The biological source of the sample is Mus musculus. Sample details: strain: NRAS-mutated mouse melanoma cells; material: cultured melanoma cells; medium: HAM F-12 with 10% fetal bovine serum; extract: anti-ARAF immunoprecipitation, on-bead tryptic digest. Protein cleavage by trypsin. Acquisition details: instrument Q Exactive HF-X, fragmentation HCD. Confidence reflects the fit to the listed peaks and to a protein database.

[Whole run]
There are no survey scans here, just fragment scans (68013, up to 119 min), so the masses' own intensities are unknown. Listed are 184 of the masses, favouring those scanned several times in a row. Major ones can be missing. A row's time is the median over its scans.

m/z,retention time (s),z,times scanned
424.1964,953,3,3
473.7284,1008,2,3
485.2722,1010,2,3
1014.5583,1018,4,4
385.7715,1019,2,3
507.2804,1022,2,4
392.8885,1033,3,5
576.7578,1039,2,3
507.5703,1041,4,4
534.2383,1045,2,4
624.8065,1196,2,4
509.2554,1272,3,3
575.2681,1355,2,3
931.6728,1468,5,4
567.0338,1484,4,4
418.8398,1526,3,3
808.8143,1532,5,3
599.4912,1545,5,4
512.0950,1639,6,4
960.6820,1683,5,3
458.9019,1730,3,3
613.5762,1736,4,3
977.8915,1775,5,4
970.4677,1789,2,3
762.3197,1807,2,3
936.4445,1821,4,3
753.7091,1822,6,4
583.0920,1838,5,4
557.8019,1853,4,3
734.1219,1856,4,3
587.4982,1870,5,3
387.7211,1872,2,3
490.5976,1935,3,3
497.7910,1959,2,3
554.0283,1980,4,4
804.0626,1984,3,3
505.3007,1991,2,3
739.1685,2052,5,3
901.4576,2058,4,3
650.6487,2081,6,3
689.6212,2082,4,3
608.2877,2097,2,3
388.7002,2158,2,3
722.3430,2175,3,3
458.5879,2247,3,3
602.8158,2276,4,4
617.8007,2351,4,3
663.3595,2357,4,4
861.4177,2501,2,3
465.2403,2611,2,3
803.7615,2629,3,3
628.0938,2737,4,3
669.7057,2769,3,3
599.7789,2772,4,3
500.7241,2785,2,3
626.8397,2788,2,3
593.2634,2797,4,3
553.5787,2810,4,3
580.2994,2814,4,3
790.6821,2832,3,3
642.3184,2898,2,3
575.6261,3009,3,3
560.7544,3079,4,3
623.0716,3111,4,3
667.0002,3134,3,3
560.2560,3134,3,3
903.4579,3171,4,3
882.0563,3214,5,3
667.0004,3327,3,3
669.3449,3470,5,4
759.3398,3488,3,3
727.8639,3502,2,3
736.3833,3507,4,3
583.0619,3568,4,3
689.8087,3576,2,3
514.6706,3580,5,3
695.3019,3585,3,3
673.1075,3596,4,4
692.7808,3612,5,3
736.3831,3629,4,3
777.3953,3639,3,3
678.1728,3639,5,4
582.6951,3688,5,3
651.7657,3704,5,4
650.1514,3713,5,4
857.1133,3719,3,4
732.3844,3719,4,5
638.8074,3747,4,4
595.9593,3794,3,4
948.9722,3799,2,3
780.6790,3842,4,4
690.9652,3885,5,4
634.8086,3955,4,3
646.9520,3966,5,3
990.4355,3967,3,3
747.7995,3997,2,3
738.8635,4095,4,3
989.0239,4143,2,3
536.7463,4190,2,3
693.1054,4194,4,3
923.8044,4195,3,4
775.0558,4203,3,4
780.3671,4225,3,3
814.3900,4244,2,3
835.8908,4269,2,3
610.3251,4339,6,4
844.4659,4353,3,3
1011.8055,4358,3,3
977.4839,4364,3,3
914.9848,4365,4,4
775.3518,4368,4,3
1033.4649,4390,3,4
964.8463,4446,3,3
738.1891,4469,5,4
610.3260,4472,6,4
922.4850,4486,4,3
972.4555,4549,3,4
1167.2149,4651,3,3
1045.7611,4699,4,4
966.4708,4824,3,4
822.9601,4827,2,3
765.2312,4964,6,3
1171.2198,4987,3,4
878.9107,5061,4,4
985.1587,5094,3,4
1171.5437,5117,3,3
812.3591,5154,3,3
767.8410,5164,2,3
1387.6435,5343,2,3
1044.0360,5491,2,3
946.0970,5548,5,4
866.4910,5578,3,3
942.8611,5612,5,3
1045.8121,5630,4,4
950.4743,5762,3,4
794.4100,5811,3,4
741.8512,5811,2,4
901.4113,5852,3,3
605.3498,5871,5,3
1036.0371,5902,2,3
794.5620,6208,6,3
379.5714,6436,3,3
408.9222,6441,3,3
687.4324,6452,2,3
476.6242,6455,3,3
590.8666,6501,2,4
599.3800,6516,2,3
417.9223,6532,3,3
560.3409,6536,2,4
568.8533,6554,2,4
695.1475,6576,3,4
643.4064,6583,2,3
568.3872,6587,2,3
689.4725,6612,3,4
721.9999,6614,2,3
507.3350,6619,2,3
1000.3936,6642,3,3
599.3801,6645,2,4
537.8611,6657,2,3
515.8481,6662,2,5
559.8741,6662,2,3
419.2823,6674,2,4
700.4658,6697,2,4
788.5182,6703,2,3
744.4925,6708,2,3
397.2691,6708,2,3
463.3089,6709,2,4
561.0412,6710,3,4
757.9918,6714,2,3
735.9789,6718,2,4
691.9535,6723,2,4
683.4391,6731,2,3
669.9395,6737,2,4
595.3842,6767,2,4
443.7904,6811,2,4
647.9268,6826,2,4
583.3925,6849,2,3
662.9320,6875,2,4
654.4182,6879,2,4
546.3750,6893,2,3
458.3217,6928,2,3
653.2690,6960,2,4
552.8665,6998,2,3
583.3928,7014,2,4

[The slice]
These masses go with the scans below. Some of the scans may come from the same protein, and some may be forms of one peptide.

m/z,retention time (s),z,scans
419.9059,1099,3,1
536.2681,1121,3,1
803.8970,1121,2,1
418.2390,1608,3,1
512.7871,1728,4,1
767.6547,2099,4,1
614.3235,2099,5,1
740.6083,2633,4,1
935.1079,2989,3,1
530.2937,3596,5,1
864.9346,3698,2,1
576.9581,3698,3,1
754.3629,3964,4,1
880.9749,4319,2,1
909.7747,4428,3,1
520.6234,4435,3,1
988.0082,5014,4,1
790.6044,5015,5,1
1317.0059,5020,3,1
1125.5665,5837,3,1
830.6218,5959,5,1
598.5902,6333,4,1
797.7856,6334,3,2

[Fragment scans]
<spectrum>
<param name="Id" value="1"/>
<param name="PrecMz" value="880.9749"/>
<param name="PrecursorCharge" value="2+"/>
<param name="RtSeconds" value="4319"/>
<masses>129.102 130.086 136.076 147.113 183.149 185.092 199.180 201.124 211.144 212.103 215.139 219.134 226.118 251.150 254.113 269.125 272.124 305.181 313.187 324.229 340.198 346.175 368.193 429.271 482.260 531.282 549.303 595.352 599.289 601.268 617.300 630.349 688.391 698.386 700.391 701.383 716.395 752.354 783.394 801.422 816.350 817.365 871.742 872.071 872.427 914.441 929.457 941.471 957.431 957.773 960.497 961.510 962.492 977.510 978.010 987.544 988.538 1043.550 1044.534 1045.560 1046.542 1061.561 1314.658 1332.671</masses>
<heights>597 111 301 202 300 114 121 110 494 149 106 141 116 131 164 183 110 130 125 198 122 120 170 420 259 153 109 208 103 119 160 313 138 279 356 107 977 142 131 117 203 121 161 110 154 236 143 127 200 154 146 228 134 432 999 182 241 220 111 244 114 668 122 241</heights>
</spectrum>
Sequence: KGVSASSVPFTPSSPLLS
Confidence: 0.90
Marked peaks: 201.124 [y2-H2O+] | 219.134 [y2+] | 254.113 [internal PSS-H2O] | 272.124 [internal PSS] | 324.229 [internal PLL] | 346.175 [internal PFT] | 429.271 [y4+] | 482.260 [internal PSSPL] | 531.282 [b11++] | 698.386 [b8-H2O+] | 700.391 [y7+] | 716.395 [b8+] | 801.422 [y8+] | 960.497 [b10+] | 1043.550 [b11-H2O+] | 1044.534 [b11-NH3+] | 1045.560 [y10+] | 1061.561 [b11+] | 1314.658 [b14-H2O+] | 1332.671 [b14+]

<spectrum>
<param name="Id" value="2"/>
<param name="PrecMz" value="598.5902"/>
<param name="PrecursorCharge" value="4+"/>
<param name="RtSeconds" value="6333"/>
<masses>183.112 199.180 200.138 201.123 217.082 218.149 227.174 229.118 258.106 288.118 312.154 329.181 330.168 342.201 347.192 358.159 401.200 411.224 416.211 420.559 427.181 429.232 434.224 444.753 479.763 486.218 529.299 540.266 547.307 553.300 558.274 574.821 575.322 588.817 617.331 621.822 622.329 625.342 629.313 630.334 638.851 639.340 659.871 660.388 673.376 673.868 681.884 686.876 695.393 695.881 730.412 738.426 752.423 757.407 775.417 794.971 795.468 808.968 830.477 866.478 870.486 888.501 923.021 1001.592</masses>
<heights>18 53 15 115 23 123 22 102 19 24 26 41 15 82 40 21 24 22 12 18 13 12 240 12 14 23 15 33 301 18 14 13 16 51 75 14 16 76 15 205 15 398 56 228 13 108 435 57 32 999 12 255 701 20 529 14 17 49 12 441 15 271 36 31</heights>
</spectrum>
Sequence: LARFNAREFATLIIDILSEAK
Confidence: 0.99
Marked peaks: 199.180 [internal LI-CO] | 200.138 [y2-H2O+] | 201.123 [y2-NH3+] | 217.082 [internal SE] | 218.149 [y2+] | 227.174 [internal LI] | 229.118 [internal ID] | 288.118 [internal SEA] | 329.181 [y3-H2O+] | 330.168 [y3-NH3+] | 342.201 [internal IID] | 347.192 [y3+] | 401.200 [internal LSEA] | 416.211 [y4-H2O+] | 429.232 [internal DILS] | 434.224 [y4+] | 444.753 [y8++] | 479.763 [b8++] | 529.299 [y5-H2O+] | 547.307 [y5+] | 553.300 [b9++] | 588.817 [b10++] | 630.334 [b11-H2O++] | 639.340 [b11++] | 660.388 [y6+] | 673.376 [b6+] | 686.876 [b12-H2O++] | 695.881 [b12++] | 752.423 [b13++] | 757.407 [y7-H2O+] | 775.417 [y7+] | 808.968 [b14++] | 866.478 [b15++] | 870.486 [y8-H2O+] | 888.501 [y8+] | 923.021 [b16++] | 1001.592 [y9+]

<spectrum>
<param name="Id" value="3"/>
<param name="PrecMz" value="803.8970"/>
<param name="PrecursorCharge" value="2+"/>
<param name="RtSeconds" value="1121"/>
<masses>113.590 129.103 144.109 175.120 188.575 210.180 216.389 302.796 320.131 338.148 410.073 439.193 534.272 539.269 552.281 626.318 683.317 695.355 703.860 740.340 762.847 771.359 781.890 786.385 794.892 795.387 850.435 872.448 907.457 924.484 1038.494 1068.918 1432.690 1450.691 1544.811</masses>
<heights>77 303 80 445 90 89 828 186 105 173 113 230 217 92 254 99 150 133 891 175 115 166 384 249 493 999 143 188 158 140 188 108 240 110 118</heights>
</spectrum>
Sequence: AEHTLMGPGGSTHRR
Confidence: 0.99
Marked peaks: 175.120 [y1+] | 320.131 [b3-H2O+] | 338.148 [b3+] | 439.193 [b4+] | 534.272 [b5-H2O+] | 552.281 [b5+] | 626.318 [y12-H2O++] | 683.317 [b6+] | 695.355 [y13-NH3++] | 703.860 [y13++] | 740.340 [b7+] | 794.892 [p-H2O++] | 795.387 [p-NH3++] | 850.435 [y8-NH3+] | 907.457 [y9-NH3+] | 924.484 [y9+] | 1038.494 [y10-NH3+] | 1432.690 [b14+]

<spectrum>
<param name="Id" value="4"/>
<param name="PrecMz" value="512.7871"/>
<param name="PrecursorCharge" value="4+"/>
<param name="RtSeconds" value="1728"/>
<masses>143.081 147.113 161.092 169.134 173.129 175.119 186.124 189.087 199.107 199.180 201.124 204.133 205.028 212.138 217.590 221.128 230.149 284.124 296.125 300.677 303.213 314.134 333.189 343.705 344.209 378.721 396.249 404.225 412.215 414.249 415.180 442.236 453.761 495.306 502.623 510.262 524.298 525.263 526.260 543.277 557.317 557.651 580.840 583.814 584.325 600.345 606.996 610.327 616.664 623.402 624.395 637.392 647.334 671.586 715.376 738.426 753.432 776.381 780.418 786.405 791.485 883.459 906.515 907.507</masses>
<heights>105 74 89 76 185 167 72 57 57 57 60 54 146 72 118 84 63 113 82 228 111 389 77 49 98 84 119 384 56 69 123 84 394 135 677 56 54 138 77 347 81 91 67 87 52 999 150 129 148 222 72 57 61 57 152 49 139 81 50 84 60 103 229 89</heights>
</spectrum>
Sequence: KTPTDPRLQKPADPVAASR
Confidence: 0.99
Marked peaks: 143.081 [internal AA] | 175.119 [y1+] | 199.107 [internal TP] | 212.138 [b2-H2O+] | 230.149 [b2+] | 284.124 [internal PAD] | 296.125 [internal PTD-H2O] | 300.677 [y6++] | 314.134 [internal PTD] | 333.189 [y3+] | 404.225 [y4+] | 415.180 [internal TPTD] | 442.236 [y9++] | 495.306 [internal PRLQ] | 502.623 [y14+++] | 525.263 [b5-H2O+] | 543.277 [b5+] | 600.345 [y6+] | 606.996 [y17+++] | 623.402 [internal PRLQK] | 715.376 [y7+] | 753.432 [y14++] | 786.405 [y8+] | 883.459 [y9+]

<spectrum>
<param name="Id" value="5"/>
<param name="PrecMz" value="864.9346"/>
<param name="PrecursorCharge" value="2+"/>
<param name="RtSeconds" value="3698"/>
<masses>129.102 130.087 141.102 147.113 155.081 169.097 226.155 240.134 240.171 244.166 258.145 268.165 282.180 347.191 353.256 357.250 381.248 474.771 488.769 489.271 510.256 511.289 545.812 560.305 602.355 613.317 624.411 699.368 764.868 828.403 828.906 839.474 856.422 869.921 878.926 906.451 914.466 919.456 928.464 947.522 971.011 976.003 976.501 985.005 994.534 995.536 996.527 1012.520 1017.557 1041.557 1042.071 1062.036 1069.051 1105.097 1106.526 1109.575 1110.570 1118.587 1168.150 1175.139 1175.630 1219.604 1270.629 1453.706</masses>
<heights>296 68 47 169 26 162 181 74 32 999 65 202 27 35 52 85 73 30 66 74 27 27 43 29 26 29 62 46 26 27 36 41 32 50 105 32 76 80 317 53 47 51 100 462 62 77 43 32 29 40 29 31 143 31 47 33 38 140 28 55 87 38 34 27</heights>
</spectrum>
Sequence: RFGFPEGSVELYAEK
Confidence: 0.90
Marked peaks: 129.102 [y1-H2O+] | 130.087 [y1-NH3+] | 147.113 [y1+] | 258.145 [y2-H2O+] | 347.191 [y3+] | 510.256 [y4+] | 856.422 [p-NH3++] | 1106.526 [b10+] | 1219.604 [b11+] | 1453.706 [b13+]
Probable co-eluting peptide: KEGPVTSPPFRDSEQTVIPAVIPK, charge 3, m/z 864.81; its peaks: 244.166 [y2+] | 357.250 [y3+] | 511.289 [b5+] | 624.411 [y6+] | 699.368 [b7+]

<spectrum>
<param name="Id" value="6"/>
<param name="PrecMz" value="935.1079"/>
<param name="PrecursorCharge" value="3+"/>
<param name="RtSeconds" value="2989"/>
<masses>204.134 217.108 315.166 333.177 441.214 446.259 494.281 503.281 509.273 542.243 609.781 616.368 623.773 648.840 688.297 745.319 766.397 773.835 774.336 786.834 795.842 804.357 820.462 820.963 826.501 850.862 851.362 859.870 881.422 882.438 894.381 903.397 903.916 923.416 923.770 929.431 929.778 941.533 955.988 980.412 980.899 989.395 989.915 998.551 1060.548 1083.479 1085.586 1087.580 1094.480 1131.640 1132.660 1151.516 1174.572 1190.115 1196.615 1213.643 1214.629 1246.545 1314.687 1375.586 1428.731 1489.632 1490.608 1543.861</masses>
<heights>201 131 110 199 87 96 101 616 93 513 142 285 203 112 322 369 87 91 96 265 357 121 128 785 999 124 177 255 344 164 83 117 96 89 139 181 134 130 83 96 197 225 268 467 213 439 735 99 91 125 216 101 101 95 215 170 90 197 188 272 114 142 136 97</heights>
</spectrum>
Sequence: LSRHGSGADSDYENTQSGDPLLGLEGK
Confidence: 0.99
Marked peaks: 204.134 [y2+] | 315.166 [y3-H2O+] | 333.177 [y3+] | 441.214 [b9++] | 446.259 [y4+] | 494.281 [b4+] | 503.281 [y5+] | 542.243 [b11++] | 616.368 [y6+] | 623.773 [b12++] | 648.840 [y13-H2O++] | 688.297 [b13++] | 745.319 [b14++] | 766.397 [b8+] | 786.834 [b15-H2O++] | 795.842 [b15++] | 826.501 [y8+] | 850.862 [b16-H2O++] | 851.362 [b16-NH3++] | 859.870 [b16++] | 881.422 [b9+] | 894.381 [b17-H2O++] | 929.431 [p-NH3+++] | 941.533 [y9+] | 980.412 [b19-H2O++] | 980.899 [b19-NH3++] | 998.551 [y10+] | 1083.479 [b11+] | 1085.586 [y11+] | 1094.480 [b21++] | 1196.615 [y12-NH3+] | 1213.643 [y12+] | 1246.545 [b12+] | 1314.687 [y13+] | 1375.586 [b13+] | 1428.731 [y14+] | 1489.632 [b14+]

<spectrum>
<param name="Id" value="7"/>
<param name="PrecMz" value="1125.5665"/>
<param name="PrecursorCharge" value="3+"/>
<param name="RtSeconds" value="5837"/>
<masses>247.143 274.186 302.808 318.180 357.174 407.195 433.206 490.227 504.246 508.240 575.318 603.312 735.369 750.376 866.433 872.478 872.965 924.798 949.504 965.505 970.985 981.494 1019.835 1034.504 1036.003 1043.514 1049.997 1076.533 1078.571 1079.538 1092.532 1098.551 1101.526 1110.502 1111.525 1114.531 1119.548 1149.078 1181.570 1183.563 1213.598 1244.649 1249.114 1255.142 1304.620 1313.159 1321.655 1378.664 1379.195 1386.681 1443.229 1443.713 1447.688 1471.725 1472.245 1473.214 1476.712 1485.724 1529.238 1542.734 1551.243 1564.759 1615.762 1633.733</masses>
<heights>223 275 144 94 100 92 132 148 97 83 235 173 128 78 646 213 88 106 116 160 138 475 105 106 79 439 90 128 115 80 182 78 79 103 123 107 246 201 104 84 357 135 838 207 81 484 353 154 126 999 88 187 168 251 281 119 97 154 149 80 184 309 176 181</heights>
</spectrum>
Sequence: FVADGIFKAELNEFLTRELAEDGYSGVEVR
Confidence: 0.90
Marked peaks: 247.143 [b2+] | 274.186 [y2+] | 318.180 [b3+] | 357.174 [internal ELN] | 433.206 [b4+] | 490.227 [b5+] | 504.246 [internal LNEF] | 575.318 [a6+] | 603.312 [b6+] | 750.376 [b7+] | 866.433 [y8+] | 949.504 [b9+] | 970.985 [y17++] | 1019.835 [y27+++] | 1043.514 [y28+++] | 1078.571 [b10+] | 1092.532 [y19++] | 1110.502 [y10+] | 1119.548 [p-H2O+++] | 1149.078 [y20++] | 1213.598 [y21++] | 1249.114 [y22++] | 1255.142 [b22++] | 1313.159 [y23++] | 1386.681 [y24++] | 1443.229 [y25++] | 1471.725 [y26++] | 1529.238 [y27++] | 1542.734 [b28-NH3++] | 1551.243 [b28++] | 1564.759 [y28++]

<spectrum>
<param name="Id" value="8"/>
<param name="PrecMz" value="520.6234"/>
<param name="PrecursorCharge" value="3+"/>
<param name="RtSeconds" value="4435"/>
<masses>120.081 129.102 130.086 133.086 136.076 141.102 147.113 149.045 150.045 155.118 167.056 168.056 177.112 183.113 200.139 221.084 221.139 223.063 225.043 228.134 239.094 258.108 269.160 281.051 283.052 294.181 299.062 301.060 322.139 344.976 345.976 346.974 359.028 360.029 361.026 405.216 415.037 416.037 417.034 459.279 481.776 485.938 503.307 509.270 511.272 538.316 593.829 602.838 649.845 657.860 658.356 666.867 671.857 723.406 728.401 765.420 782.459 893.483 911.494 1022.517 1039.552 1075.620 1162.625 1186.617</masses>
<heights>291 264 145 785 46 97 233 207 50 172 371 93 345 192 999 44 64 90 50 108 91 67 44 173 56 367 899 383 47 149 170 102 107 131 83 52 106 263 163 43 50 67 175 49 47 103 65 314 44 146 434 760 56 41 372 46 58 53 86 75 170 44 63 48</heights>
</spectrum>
Sequence: NIQELLRAAQEFK
Confidence: 0.99
Marked peaks: 120.081 [imm F] | 129.102 [y1-H2O+] | 130.086 [y1-NH3+] | 147.113 [y1+] | 200.139 [a2+] | 228.134 [b2+] | 294.181 [y2+] | 405.216 [y3-H2O+] | 481.776 [y8++] | 538.316 [y9++] | 593.829 [y10-H2O++] | 602.838 [y10++] | 657.860 [y11-H2O++] | 658.356 [y11-NH3++] | 666.867 [y11++] | 723.406 [y12++] | 1075.620 [y9+]

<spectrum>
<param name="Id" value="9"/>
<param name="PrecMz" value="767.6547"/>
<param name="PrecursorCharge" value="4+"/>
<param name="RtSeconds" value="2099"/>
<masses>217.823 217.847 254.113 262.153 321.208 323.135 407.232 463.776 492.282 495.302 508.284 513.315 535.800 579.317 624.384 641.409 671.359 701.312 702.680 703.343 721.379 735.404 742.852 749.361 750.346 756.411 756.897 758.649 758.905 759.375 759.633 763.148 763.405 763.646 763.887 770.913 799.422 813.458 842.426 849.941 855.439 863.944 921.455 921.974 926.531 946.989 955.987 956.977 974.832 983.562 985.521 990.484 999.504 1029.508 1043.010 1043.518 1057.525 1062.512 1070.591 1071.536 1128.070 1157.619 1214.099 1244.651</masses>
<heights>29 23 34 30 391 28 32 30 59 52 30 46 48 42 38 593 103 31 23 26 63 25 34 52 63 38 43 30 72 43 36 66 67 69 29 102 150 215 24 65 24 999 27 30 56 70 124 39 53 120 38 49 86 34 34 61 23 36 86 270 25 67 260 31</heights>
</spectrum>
Sequence: TLRQQTSSRPQASVGEPSSSGLGDPRLQK
Confidence: 0.90
Marked peaks: 321.208 [y5++] | 407.232 [y7++] | 463.776 [y8++] | 492.282 [y9++] | 495.302 [internal PRLQ] | 535.800 [y10++] | 579.317 [y11++] | 624.384 [y5-NH3+] | 641.409 [y5+] | 671.359 [y13++] | 721.379 [b13++] | 763.148 [p-H2O++++] | 763.405 [p-H2O++++ isotope] | 770.913 [b14++] | 799.422 [b15++] | 813.458 [y7+] | 863.944 [b16++] | 946.989 [b18-H2O++] | 955.987 [b18++] | 983.562 [y9+] | 999.504 [b19++] | 1043.010 [b20++] | 1043.518 [b20++ isotope] | 1070.591 [y10+] | 1071.536 [b21++] | 1128.070 [b22++] | 1157.619 [y11+] | 1214.099 [b24++] | 1244.651 [y12+]

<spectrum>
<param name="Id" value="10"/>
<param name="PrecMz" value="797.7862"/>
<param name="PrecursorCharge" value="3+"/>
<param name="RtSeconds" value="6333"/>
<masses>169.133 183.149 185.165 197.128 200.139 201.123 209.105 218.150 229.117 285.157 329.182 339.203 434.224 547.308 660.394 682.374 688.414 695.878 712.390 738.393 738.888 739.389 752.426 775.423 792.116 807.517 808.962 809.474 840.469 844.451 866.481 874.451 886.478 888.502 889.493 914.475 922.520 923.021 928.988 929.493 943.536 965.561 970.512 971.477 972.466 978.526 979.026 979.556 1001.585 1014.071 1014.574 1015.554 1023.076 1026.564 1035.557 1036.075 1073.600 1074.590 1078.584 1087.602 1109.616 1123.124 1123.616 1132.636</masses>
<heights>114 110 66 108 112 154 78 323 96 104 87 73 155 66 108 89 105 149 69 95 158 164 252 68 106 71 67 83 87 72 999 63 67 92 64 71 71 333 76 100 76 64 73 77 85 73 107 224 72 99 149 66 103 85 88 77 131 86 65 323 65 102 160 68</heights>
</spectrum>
The same neutral mass as scan 2, at another charge and at about the same time. Recurring here: scan 2's b16++, y2+, y4+, y5+, y6+, y7+, y8+ and y9+.
Sequence: LARFNAREFATLIIDILSEAK
Confidence: 0.90
Marked peaks: 200.139 [y2-H2O+] | 201.123 [y2-NH3+] | 209.105 [y4-NH3++] | 218.150 [y2+] | 229.117 [internal ID] | 329.182 [y3-H2O+] | 434.224 [y4+] | 547.308 [y5+] | 660.394 [y6+] | 695.878 [b12++] | 752.426 [b13++] | 775.423 [y7+] | 792.116 [p-NH3+++] | 808.962 [b14++] | 866.481 [b15++] | 888.502 [y8+] | 923.021 [b16++] | 979.556 [b17++] | 1001.585 [y9+] | 1014.071 [b18-H2O++] | 1014.574 [b18-NH3++] | 1023.076 [b18++] | 1078.584 [b19-H2O++] | 1087.602 [b19++] | 1123.124 [b20++] | 1123.616 [b20++ isotope]

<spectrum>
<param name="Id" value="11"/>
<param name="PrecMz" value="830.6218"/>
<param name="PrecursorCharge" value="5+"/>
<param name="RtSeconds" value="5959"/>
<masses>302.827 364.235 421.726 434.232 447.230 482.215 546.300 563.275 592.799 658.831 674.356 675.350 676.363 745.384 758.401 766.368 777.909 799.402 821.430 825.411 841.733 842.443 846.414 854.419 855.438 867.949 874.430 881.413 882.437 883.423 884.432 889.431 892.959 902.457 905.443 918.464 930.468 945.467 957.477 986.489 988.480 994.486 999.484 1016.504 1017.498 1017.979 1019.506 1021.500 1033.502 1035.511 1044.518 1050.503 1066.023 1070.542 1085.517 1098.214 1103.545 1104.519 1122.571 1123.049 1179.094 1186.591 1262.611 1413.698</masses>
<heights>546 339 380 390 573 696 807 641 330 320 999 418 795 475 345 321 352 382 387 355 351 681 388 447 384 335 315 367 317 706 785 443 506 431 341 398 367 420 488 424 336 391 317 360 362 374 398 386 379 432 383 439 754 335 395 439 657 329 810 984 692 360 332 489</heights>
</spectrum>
Sequence: HSAWPPTLLQMVHTLASNGANSIWEHSLLDPAQVQSGR
Confidence: 0.90
Marked peaks: 421.726 [y8++] | 447.230 [y4+] | 482.215 [b4+] | 546.300 [y5+] | 674.356 [y6+] | 745.384 [y7+] | 825.411 [y8-NH3+] | 842.443 [y8+] | 884.432 [y25+++] | 918.464 [y16++] | 957.477 [y9+] | 1021.500 [b19++] | 1070.542 [y10+] | 1262.611 [b11+]

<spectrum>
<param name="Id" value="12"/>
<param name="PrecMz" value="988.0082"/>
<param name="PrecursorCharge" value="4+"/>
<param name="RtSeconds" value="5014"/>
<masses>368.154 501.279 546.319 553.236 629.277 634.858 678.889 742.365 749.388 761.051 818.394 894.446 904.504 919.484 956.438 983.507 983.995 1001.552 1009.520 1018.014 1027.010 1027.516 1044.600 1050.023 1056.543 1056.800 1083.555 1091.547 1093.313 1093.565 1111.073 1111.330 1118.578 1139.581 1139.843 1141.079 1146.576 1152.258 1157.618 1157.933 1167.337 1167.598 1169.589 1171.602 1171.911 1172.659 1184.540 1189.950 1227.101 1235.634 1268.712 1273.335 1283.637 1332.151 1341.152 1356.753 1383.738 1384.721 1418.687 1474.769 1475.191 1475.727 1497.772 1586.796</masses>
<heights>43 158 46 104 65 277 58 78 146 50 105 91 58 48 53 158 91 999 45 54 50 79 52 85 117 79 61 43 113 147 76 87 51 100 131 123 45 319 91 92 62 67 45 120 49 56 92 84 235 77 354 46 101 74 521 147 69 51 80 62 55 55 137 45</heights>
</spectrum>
Sequence: RFLELSKEDELHPELESLDGDLDPGLPSTEDVILK
Confidence: 0.90
Marked peaks: 501.279 [y9++] | 629.277 [internal PSTEDV] | 634.858 [y12++] | 749.388 [b12++] | 761.051 [b19+++] | 818.394 [b21+++] | 894.446 [b23+++] | 904.504 [y8+] | 983.507 [b16++] | 983.995 [y19-NH3++] | 1001.552 [y9+] | 1018.014 [b17-H2O++] | 1027.010 [b17++] | 1027.516 [b17++ isotope] | 1083.555 [b18++] | 1118.578 [b9+] | 1141.079 [b19++] | 1169.589 [b20++] | 1227.101 [b21++] | 1268.712 [y12+] | 1283.637 [b22++] | 1332.151 [b23-H2O++] | 1341.152 [b23++] | 1383.738 [y13+] | 1497.772 [b12+]

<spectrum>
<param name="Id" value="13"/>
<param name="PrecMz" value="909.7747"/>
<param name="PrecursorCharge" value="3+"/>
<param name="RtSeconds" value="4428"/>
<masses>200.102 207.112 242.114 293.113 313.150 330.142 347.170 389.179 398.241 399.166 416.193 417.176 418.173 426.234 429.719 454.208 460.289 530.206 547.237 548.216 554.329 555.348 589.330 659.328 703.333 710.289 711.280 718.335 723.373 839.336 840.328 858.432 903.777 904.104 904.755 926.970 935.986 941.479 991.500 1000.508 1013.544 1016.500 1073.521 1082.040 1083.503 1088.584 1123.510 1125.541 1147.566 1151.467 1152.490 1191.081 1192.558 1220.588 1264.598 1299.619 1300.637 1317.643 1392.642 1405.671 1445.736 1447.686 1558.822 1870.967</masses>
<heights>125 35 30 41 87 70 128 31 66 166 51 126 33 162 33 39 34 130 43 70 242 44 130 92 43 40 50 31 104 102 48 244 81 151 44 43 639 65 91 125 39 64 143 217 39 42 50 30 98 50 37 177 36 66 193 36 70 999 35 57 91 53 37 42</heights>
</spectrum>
Sequence: QAFSMYEPGSALKPFGGTPGDELATR
Confidence: 0.99
Marked peaks: 200.102 [b2+] | 242.114 [internal PGS] | 293.113 [internal YE] | 313.150 [internal PGSA] | 330.142 [b3-NH3+] | 347.170 [b3+] | 416.193 [b4-H2O+] | 417.176 [b4-NH3+] | 426.234 [internal PGSAL] | 429.719 [y8++] | 460.289 [y4+] | 547.237 [b5-H2O+] | 548.216 [b5-NH3+] | 554.329 [internal PGSALK] | 589.330 [y5+] | 659.328 [y13++] | 711.280 [b6-NH3+] | 723.373 [y14++] | 839.336 [b7-H2O+] | 840.328 [b7-NH3+] | 858.432 [y8+] | 903.777 [p-H2O+++] | 904.104 [p-NH3+++] | 935.986 [y19++] | 991.500 [y20-H2O++] | 1000.508 [y20++] | 1016.500 [y10+] | 1073.521 [y11+] | 1082.040 [y21++] | 1147.566 [y22++] | 1220.588 [y12+] | 1264.598 [y24++] | 1317.643 [y13+] | 1445.736 [y14+] | 1558.822 [y15+] | 1870.967 [y19+]

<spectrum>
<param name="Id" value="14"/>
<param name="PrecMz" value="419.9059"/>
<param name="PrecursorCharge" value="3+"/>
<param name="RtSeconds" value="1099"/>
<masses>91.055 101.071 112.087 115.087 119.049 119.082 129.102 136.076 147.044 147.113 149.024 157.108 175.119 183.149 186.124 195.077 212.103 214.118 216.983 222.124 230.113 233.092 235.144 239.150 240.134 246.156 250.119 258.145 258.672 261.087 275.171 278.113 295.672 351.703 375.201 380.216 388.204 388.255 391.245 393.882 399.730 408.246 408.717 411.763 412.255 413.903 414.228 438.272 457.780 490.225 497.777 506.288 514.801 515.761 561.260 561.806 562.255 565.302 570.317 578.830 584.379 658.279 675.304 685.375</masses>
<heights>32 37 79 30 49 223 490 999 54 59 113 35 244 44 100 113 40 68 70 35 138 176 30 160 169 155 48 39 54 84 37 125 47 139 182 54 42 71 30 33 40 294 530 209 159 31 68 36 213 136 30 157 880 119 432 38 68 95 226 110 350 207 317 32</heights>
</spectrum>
Sequence: TQNVLGEKGRR
Confidence: 0.99
Marked peaks: 101.071 [imm Q] | 112.087 [imm R-NH3] | 157.108 [y1-H2O+] | 175.119 [y1+] | 212.103 [b2-H2O+] | 230.113 [b2+] | 258.672 [y4++] | 351.703 [y6++] | 399.730 [y7-NH3++] | 408.246 [y7++] | 413.903 [p-H2O+++] | 414.228 [p-NH3+++] | 457.780 [y8++] | 506.288 [y9-NH3++] | 514.801 [y9++] | 570.317 [y10-NH3++] | 578.830 [y10++] | 685.375 [y6-NH3+]

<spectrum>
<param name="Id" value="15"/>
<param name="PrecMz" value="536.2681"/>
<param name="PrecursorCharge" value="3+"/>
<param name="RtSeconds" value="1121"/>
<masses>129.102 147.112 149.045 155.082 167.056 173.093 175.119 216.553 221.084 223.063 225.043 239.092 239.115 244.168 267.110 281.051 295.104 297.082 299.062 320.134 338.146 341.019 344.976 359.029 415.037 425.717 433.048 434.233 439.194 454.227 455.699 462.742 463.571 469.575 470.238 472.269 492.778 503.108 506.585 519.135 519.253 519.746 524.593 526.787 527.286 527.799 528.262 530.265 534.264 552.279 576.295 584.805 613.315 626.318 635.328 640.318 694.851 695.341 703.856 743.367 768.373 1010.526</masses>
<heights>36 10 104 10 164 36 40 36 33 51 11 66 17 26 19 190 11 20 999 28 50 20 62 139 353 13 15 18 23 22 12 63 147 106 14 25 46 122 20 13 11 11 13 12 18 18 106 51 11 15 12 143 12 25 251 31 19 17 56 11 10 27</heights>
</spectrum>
The same neutral mass as scan 3, in a different charge state and at about the same time. Shared peaks include that scan's b3+, b4+, b5+, y1+ and y13++.
Sequence: AEHTLMGPGGSTHRR
Confidence: 0.99
Marked peaks: 173.093 [a2+] | 175.119 [y1+] | 320.134 [b3-H2O+] | 338.146 [b3+] | 425.717 [y8-NH3++] | 434.233 [y8++] | 439.194 [b4+] | 454.227 [y9-NH3++] | 462.742 [y9++] | 469.575 [y13+++] | 519.253 [y10-H2O++] | 528.262 [y10++] | 530.265 [p-H2O+++] | 534.264 [b5-H2O+] | 552.279 [b5+] | 576.295 [y11-NH3++] | 584.805 [y11++] | 626.318 [y12-H2O++] | 635.328 [y12++] | 694.851 [y13-H2O++] | 695.341 [y13-NH3++] | 703.856 [y13++] | 768.373 [y14++]

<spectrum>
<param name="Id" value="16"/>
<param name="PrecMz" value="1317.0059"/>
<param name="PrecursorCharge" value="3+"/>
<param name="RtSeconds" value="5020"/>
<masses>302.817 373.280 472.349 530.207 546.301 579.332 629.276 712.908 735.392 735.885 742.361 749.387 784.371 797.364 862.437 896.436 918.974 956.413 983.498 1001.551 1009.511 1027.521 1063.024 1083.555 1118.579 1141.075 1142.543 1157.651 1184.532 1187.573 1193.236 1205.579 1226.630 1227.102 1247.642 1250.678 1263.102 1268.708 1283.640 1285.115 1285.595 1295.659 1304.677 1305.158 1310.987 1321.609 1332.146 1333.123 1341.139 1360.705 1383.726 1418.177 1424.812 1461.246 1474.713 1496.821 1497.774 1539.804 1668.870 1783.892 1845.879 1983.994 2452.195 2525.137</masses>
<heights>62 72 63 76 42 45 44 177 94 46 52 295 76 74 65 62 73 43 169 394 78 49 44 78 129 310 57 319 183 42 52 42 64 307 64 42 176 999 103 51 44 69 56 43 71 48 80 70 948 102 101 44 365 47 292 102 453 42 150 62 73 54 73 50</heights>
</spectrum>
Same neutral mass as scan 12, at another charge and at about the same time. The peaks in common include scan 12's b18++, b19++, b21++, b22++, b23++, y9+, y12+ and y13+.
Sequence: RFLELSKEDELHPELESLDGDLDPGLPSTEDVILK
Confidence: 0.99
Marked peaks: 373.280 [y3+] | 472.349 [y4+] | 530.207 [internal PSTED] | 546.301 [b4+] | 629.276 [internal PSTEDV] | 749.387 [b12++] | 862.437 [b14++] | 918.974 [b15++] | 983.498 [b16++] | 1001.551 [y9+] | 1083.555 [b18++] | 1118.579 [b9+] | 1141.075 [b19++] | 1226.630 [y23++] | 1227.102 [b21++] | 1247.642 [b10+] | 1250.678 [y12-H2O+] | 1268.708 [y12+] | 1283.640 [b22++] | 1310.987 [p-H2O+++] | 1332.146 [b23-H2O++] | 1341.139 [b23++] | 1360.705 [b11+] | 1383.726 [y13+] | 1418.177 [b25++] | 1474.713 [b26++] | 1496.821 [y14+] | 1497.774 [b12+] | 1668.870 [y16+] | 1783.892 [y17+] | 1983.994 [y19+] | 2452.195 [y23+]

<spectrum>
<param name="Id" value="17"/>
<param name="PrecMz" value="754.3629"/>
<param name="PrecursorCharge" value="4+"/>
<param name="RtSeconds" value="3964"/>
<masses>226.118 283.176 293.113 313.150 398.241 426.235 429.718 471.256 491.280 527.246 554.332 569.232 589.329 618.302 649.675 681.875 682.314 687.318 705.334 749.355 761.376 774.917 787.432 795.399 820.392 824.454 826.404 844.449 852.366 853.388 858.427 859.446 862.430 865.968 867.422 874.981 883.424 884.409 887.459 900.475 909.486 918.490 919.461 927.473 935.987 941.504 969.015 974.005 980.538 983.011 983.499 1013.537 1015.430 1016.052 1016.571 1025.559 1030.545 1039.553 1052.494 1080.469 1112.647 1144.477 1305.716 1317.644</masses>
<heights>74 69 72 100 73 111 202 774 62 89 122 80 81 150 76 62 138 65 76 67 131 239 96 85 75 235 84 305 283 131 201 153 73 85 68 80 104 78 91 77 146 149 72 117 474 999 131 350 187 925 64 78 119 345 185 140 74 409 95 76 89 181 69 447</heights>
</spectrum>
Against scan 13, this peptide measures about 287.12 Da heavier. The peaks in common include scan 13's y5+, y8+, y8++, y13+ and y19++.
Sequence: DRQAFSM(+15.99)YEPGSALKPFGGTPGDELATR
Confidence: 0.90
Marked peaks: 313.150 [internal PGSA] | 426.235 [internal PGSAL] | 429.718 [y8++] | 554.332 [internal PGSALK] | 589.329 [y5+] | 618.302 [b5+] | 687.318 [b6-H2O+] | 705.334 [b6+] | 761.376 [y7+] | 852.366 [b7+] | 858.427 [y8+] | 887.459 [y18++] | 927.473 [y19-NH3++] | 935.987 [y19++] | 1015.430 [b8+] | 1080.469 [b9-CH4SO+] | 1144.477 [b9+] | 1317.644 [y13+]

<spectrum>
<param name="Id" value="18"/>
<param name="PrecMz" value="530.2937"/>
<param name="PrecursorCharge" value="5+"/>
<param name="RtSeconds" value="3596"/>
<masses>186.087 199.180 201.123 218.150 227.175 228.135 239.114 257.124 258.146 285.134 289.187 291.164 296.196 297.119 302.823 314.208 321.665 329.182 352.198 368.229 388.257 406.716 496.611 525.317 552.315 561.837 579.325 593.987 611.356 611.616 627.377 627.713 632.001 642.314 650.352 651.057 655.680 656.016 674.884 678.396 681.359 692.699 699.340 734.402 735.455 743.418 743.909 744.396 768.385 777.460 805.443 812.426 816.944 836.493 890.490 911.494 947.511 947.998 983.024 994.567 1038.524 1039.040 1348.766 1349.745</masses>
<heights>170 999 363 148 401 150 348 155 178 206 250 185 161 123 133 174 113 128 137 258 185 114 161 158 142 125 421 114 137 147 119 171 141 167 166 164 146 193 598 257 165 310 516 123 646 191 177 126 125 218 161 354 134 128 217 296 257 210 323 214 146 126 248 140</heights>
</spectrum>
Sequence: LLSLGAQANFFHPEKGTTPLHVAAK
Confidence: 0.99
Marked peaks: 186.087 [internal AN] | 199.180 [a2+] | 201.123 [y2-NH3+] | 218.150 [y2+] | 227.175 [b2+] | 257.124 [internal GAQ] | 258.146 [internal EK] | 285.134 [internal FH] | 289.187 [y3+] | 296.196 [b3-H2O+] | 314.208 [b3+] | 329.182 [internal SLGA] | 368.229 [y7++] | 388.257 [y4+] | 525.317 [y5+] | 561.837 [y11++] | 593.987 [y16+++] | 632.001 [y17+++] | 650.352 [b12++] | 655.680 [y18+++] | 656.016 [y18+++ isotope] | 674.884 [y13++] | 734.402 [y14-H2O++] | 735.455 [y7+] | 743.418 [y14++] | 816.944 [y15++] | 836.493 [y8+] | 890.490 [y16++] | 947.511 [y17++] | 947.998 [b18-H2O++] | 983.024 [y18++] | 994.567 [y10+] | 1038.524 [y19-NH3++] | 1348.766 [y13+]

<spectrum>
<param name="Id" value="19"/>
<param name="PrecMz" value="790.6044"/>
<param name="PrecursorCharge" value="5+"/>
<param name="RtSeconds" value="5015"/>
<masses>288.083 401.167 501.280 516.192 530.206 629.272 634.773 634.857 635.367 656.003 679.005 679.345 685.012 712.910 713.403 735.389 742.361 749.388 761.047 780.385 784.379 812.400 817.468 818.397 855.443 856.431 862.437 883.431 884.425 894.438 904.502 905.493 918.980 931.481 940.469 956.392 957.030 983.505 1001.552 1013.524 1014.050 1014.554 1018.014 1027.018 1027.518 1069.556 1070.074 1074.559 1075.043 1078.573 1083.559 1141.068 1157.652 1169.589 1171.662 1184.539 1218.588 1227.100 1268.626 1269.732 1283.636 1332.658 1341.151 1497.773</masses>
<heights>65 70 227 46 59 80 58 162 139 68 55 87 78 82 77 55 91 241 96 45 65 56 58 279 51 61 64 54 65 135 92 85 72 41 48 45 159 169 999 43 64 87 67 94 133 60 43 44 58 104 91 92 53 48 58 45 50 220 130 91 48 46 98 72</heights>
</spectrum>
The same neutral mass as scan 16, in a different charge state and at about the same time. Shared peaks include scan 16's b15++, b16++, b18++, b19++, b21++, b22++, b23++ and y9+.
Sequence: RFLELSKEDELHPELESLDGDLDPGLPSTEDVILK
Confidence: 0.90
Marked peaks: 288.083 [internal DGD] | 401.167 [internal LDGD] | 501.280 [y9++] | 530.206 [internal PSTED] | 634.857 [y12++] | 656.003 [b16+++] | 685.012 [b17+++] | 749.388 [b12++] | 761.047 [b19+++] | 817.468 [y7+] | 818.397 [b21+++] | 862.437 [b14++] | 894.438 [b23+++] | 904.502 [y8+] | 918.980 [b15++] | 983.505 [b16++] | 1001.552 [y9+] | 1018.014 [b17-H2O++] | 1027.018 [b17++] | 1027.518 [b17++ isotope] | 1074.559 [b18-H2O++] | 1075.043 [b18-NH3++] | 1083.559 [b18++] | 1141.068 [b19++] | 1169.589 [b20++] | 1171.662 [y11+] | 1218.588 [b21-NH3++] | 1227.100 [b21++] | 1283.636 [b22++] | 1341.151 [b23++] | 1497.773 [b12+]

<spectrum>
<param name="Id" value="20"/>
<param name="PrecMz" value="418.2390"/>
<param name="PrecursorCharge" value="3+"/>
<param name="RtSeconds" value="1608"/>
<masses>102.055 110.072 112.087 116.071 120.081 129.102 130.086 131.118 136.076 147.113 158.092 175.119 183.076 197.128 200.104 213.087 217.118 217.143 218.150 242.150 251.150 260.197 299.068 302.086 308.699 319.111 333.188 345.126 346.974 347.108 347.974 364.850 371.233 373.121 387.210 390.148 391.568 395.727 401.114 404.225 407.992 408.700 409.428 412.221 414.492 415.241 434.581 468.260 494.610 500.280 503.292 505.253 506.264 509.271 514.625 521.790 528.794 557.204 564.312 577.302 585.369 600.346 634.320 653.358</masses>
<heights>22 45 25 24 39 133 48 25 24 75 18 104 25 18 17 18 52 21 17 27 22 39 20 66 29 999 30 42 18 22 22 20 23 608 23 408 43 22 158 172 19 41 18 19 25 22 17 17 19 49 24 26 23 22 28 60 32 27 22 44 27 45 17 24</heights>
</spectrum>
Compared with scan 4, the neutral mass is about 795.42 Da lighter. Recurring here: that scan's y1+, y3+, y4+ and y6+.
Sequence: LQKPADPVAASR
Confidence: 0.90
Marked peaks: 112.087 [imm R-NH3] | 158.092 [y1-NH3+] | 175.119 [y1+] | 242.150 [b2+] | 333.188 [y3+] | 404.225 [y4+] | 503.292 [y5+] | 600.346 [y6+] | 653.358 [b6+]

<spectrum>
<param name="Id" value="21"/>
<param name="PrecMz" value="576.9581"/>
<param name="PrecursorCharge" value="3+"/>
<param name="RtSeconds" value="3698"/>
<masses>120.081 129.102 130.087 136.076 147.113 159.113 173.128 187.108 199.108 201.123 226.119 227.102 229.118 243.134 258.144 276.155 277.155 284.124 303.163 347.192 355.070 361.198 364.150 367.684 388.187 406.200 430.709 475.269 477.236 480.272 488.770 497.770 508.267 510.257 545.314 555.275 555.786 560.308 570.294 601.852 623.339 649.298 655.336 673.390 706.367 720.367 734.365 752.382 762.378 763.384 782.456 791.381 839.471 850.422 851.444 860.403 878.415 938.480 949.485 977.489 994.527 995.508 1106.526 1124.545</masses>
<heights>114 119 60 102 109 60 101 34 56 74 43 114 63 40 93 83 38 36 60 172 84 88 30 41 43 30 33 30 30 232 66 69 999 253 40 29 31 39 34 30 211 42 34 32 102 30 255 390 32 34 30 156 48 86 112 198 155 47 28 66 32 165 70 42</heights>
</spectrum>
Same neutral mass as scan 5, at another charge and at about the same time. The peaks in common include scan 5's b10+, y1+, y3+ and y4+.
Sequence: RFGFPEGSVELYAEK
Confidence: 0.99
Marked peaks: 120.081 [imm F] | 129.102 [y1-H2O+] | 130.087 [y1-NH3+] | 136.076 [imm Y] | 147.113 [y1+] | 159.113 [internal SV-CO] | 187.108 [internal SV] | 199.108 [internal PE-CO] | 201.123 [internal VE-CO] | 227.102 [internal PE] | 229.118 [internal VE] | 243.134 [internal EL] | 258.144 [y2-H2O+] | 276.155 [y2+] | 277.155 [internal LY] | 284.124 [internal PEG] | 303.163 [b5++] | 347.192 [y3+] | 361.198 [b3+] | 364.150 [internal YAE] | 367.684 [b6++] | 388.187 [internal ELY-H2O] | 406.200 [internal ELY] | 430.709 [b8-H2O++] | 477.236 [internal ELYA] | 480.272 [a4+] | 508.267 [b4+] | 510.257 [y4+] | 623.339 [y5+] | 706.367 [a6+] | 734.365 [b6+] | 752.382 [y6+] | 763.384 [a7+] | 791.381 [b7+] | 850.422 [a8+] | 851.444 [y7+] | 860.403 [b8-H2O+] | 878.415 [b8+] | 938.480 [y8+] | 949.485 [a9+] | 977.489 [b9+] | 995.508 [y9+] | 1106.526 [b10+] | 1124.545 [y10+]
Probable co-eluting peptide: RTSPQVLGHILKPGTTESGALSLDPSHIGDLQK, charge 6, m/z 576.31; its peaks: 673.390 [y6+] | 782.456 [b7+] | 839.471 [b8+] | 994.527 [y9+]

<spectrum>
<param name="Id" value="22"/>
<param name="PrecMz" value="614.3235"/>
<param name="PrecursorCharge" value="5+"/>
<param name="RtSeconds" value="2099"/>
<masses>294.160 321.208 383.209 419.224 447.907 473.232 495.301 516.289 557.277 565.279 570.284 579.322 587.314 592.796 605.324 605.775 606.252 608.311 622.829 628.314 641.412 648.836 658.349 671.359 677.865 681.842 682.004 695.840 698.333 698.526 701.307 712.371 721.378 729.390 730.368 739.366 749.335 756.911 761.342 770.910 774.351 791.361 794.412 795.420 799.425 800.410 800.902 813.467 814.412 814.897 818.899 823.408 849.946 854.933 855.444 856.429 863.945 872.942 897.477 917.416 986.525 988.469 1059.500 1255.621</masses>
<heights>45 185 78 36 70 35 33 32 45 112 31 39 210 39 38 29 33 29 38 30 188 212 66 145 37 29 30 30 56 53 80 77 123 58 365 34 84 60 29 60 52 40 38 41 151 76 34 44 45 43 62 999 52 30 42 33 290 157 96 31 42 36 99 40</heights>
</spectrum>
Same neutral mass as scan 9, in a different charge state and at about the same time. The peaks in common include that scan's b14++, b15++, b16++, y5+, y5++, y7+, y11++ and y13++.
Sequence: TLRQQTSSRPQASVGEPSSSGLGDPRLQK
Confidence: 0.90
Marked peaks: 321.208 [y5++] | 447.907 [y13+++] | 495.301 [internal PRLQ] | 579.322 [y11++] | 622.829 [y12++] | 641.412 [y5+] | 671.359 [y13++] | 677.865 [b12++] | 712.371 [b13-H2O++] | 721.378 [b13++] | 770.910 [b14++] | 799.425 [b15++] | 813.467 [y7+] | 814.412 [y24+++] | 854.933 [b16-H2O++] | 855.444 [b16-NH3++] | 863.945 [b16++]

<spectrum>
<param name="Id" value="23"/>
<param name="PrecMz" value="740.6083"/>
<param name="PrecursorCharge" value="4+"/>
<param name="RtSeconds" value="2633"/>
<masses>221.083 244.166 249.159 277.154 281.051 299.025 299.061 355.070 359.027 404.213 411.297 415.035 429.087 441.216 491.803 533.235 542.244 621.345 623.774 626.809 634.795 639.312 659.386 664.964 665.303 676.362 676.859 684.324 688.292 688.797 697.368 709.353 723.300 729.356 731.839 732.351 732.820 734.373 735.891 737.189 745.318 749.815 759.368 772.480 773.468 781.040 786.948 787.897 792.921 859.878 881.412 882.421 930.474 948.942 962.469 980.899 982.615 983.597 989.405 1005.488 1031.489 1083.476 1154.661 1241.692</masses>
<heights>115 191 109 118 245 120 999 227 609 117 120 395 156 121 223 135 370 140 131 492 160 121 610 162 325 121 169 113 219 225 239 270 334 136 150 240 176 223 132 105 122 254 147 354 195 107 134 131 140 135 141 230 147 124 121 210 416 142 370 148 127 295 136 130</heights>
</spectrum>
Compared with scan 6, the neutral mass is about 156.10 Da heavier. Recurring here: scan 6's b9+, b9++, b11+, b11++, b12++, b13++, b14++ and b16++. Shifted by that mass: scan 6's y5+ to 659.386 (y6+ here), y6+ to 772.480 (y7+ here), y8+ to 982.615 (y9+ here), y10+ to 1154.661 (y11+ here), y11+ to 1241.692 (y12+ here).
Sequence: LSRHGSGADSDYENTQSGDPLLGLEGKR
Confidence: 0.90
Marked peaks: 441.216 [b9++] | 491.803 [y9++] | 533.235 [b11-H2O++] | 542.244 [b11++] | 621.345 [y12++] | 623.774 [b12++] | 659.386 [y6+] | 676.362 [y13-H2O++] | 676.859 [y13-NH3++] | 688.292 [b13++] | 688.797 [b13++ isotope] | 735.891 [y14++] | 745.318 [b14++] | 772.480 [y7+] | 792.921 [y15++] | 859.878 [b16++] | 881.412 [b9+] | 930.474 [y17-NH3++] | 980.899 [b19-NH3++] | 982.615 [y9+] | 989.405 [b19++] | 1031.489 [y19-NH3++] | 1083.476 [b11+] | 1154.661 [y11+] | 1241.692 [y12+]

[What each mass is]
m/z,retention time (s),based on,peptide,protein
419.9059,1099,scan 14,TQNVLGEKGRR,Rps3
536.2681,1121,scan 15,AEHTLMGPGGSTHRR,Git1
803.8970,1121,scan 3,AEHTLMGPGGSTHRR,Git1
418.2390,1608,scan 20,LQKPADPVAASR,Zc3h4
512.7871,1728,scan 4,KTPTDPRLQKPADPVAASR,Zc3h4
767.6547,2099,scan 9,TLRQQTSSRPQASVGEPSSSGLGDPRLQK,Zc3h4
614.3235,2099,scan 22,TLRQQTSSRPQASVGEPSSSGLGDPRLQK,Zc3h4
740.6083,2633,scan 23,LSRHGSGADSDYENTQSGDPLLGLEGKR,Git1
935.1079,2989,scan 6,LSRHGSGADSDYENTQSGDPLLGLEGK,Git1
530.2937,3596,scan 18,LLSLGAQANFFHPEKGTTPLHVAAK,Git1
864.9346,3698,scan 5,RFGFPEGSVELYAEK,Rps3
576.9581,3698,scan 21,RFGFPEGSVELYAEK,Rps3
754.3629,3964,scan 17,DRQAFSM(+15.99)YEPGSALKPFGGTPGDELATR,Git1
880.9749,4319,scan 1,KGVSASSVPFTPSSPLLS,Git1
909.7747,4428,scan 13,QAFSMYEPGSALKPFGGTPGDELATR,Git1
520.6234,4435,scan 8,NIQELLRAAQEFK,Git1
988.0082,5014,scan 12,RFLELSKEDELHPELESLDGDLDPGLPSTEDVILK,Git1
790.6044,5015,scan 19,RFLELSKEDELHPELESLDGDLDPGLPSTEDVILK,Git1
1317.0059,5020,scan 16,RFLELSKEDELHPELESLDGDLDPGLPSTEDVILK,Git1
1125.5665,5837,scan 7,FVADGIFKAELNEFLTRELAEDGYSGVEVR,Rps3
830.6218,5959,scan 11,HSAWPPTLLQMVHTLASNGANSIWEHSLLDPAQVQSGR,Git1
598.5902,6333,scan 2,LARFNAREFATLIIDILSEAK,Git1
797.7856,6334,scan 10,LARFNAREFATLIIDILSEAK,Git1

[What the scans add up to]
- Scans 1, 2, 3, 6, 8, 10, 11, 12, 13, 15, 16, 17, 18, 19 and 23: 11 peptides of ARF GTPase-activating protein GIT1 (Git1, Q68FF6). These scans cover residues 53-90, 152-176, 341-361, 497-539, 567-584, 596-657 and 664-676 of its 770 residues.
- Scans 4, 9, 20 and 22: 3 peptides of Zinc finger CCCH domain-containing protein 4 (Zc3h4, Q6ZPZ3). These scans cover residues 832-860 and 1076-1094 of its 1304 residues.
- Scans 5, 7, 14 and 21: 3 peptides of Small ribosomal subunit protein uS3 (Rps3, P62908). These scans cover residues 11-40, 55-65 and 76-90 of its 243 residues.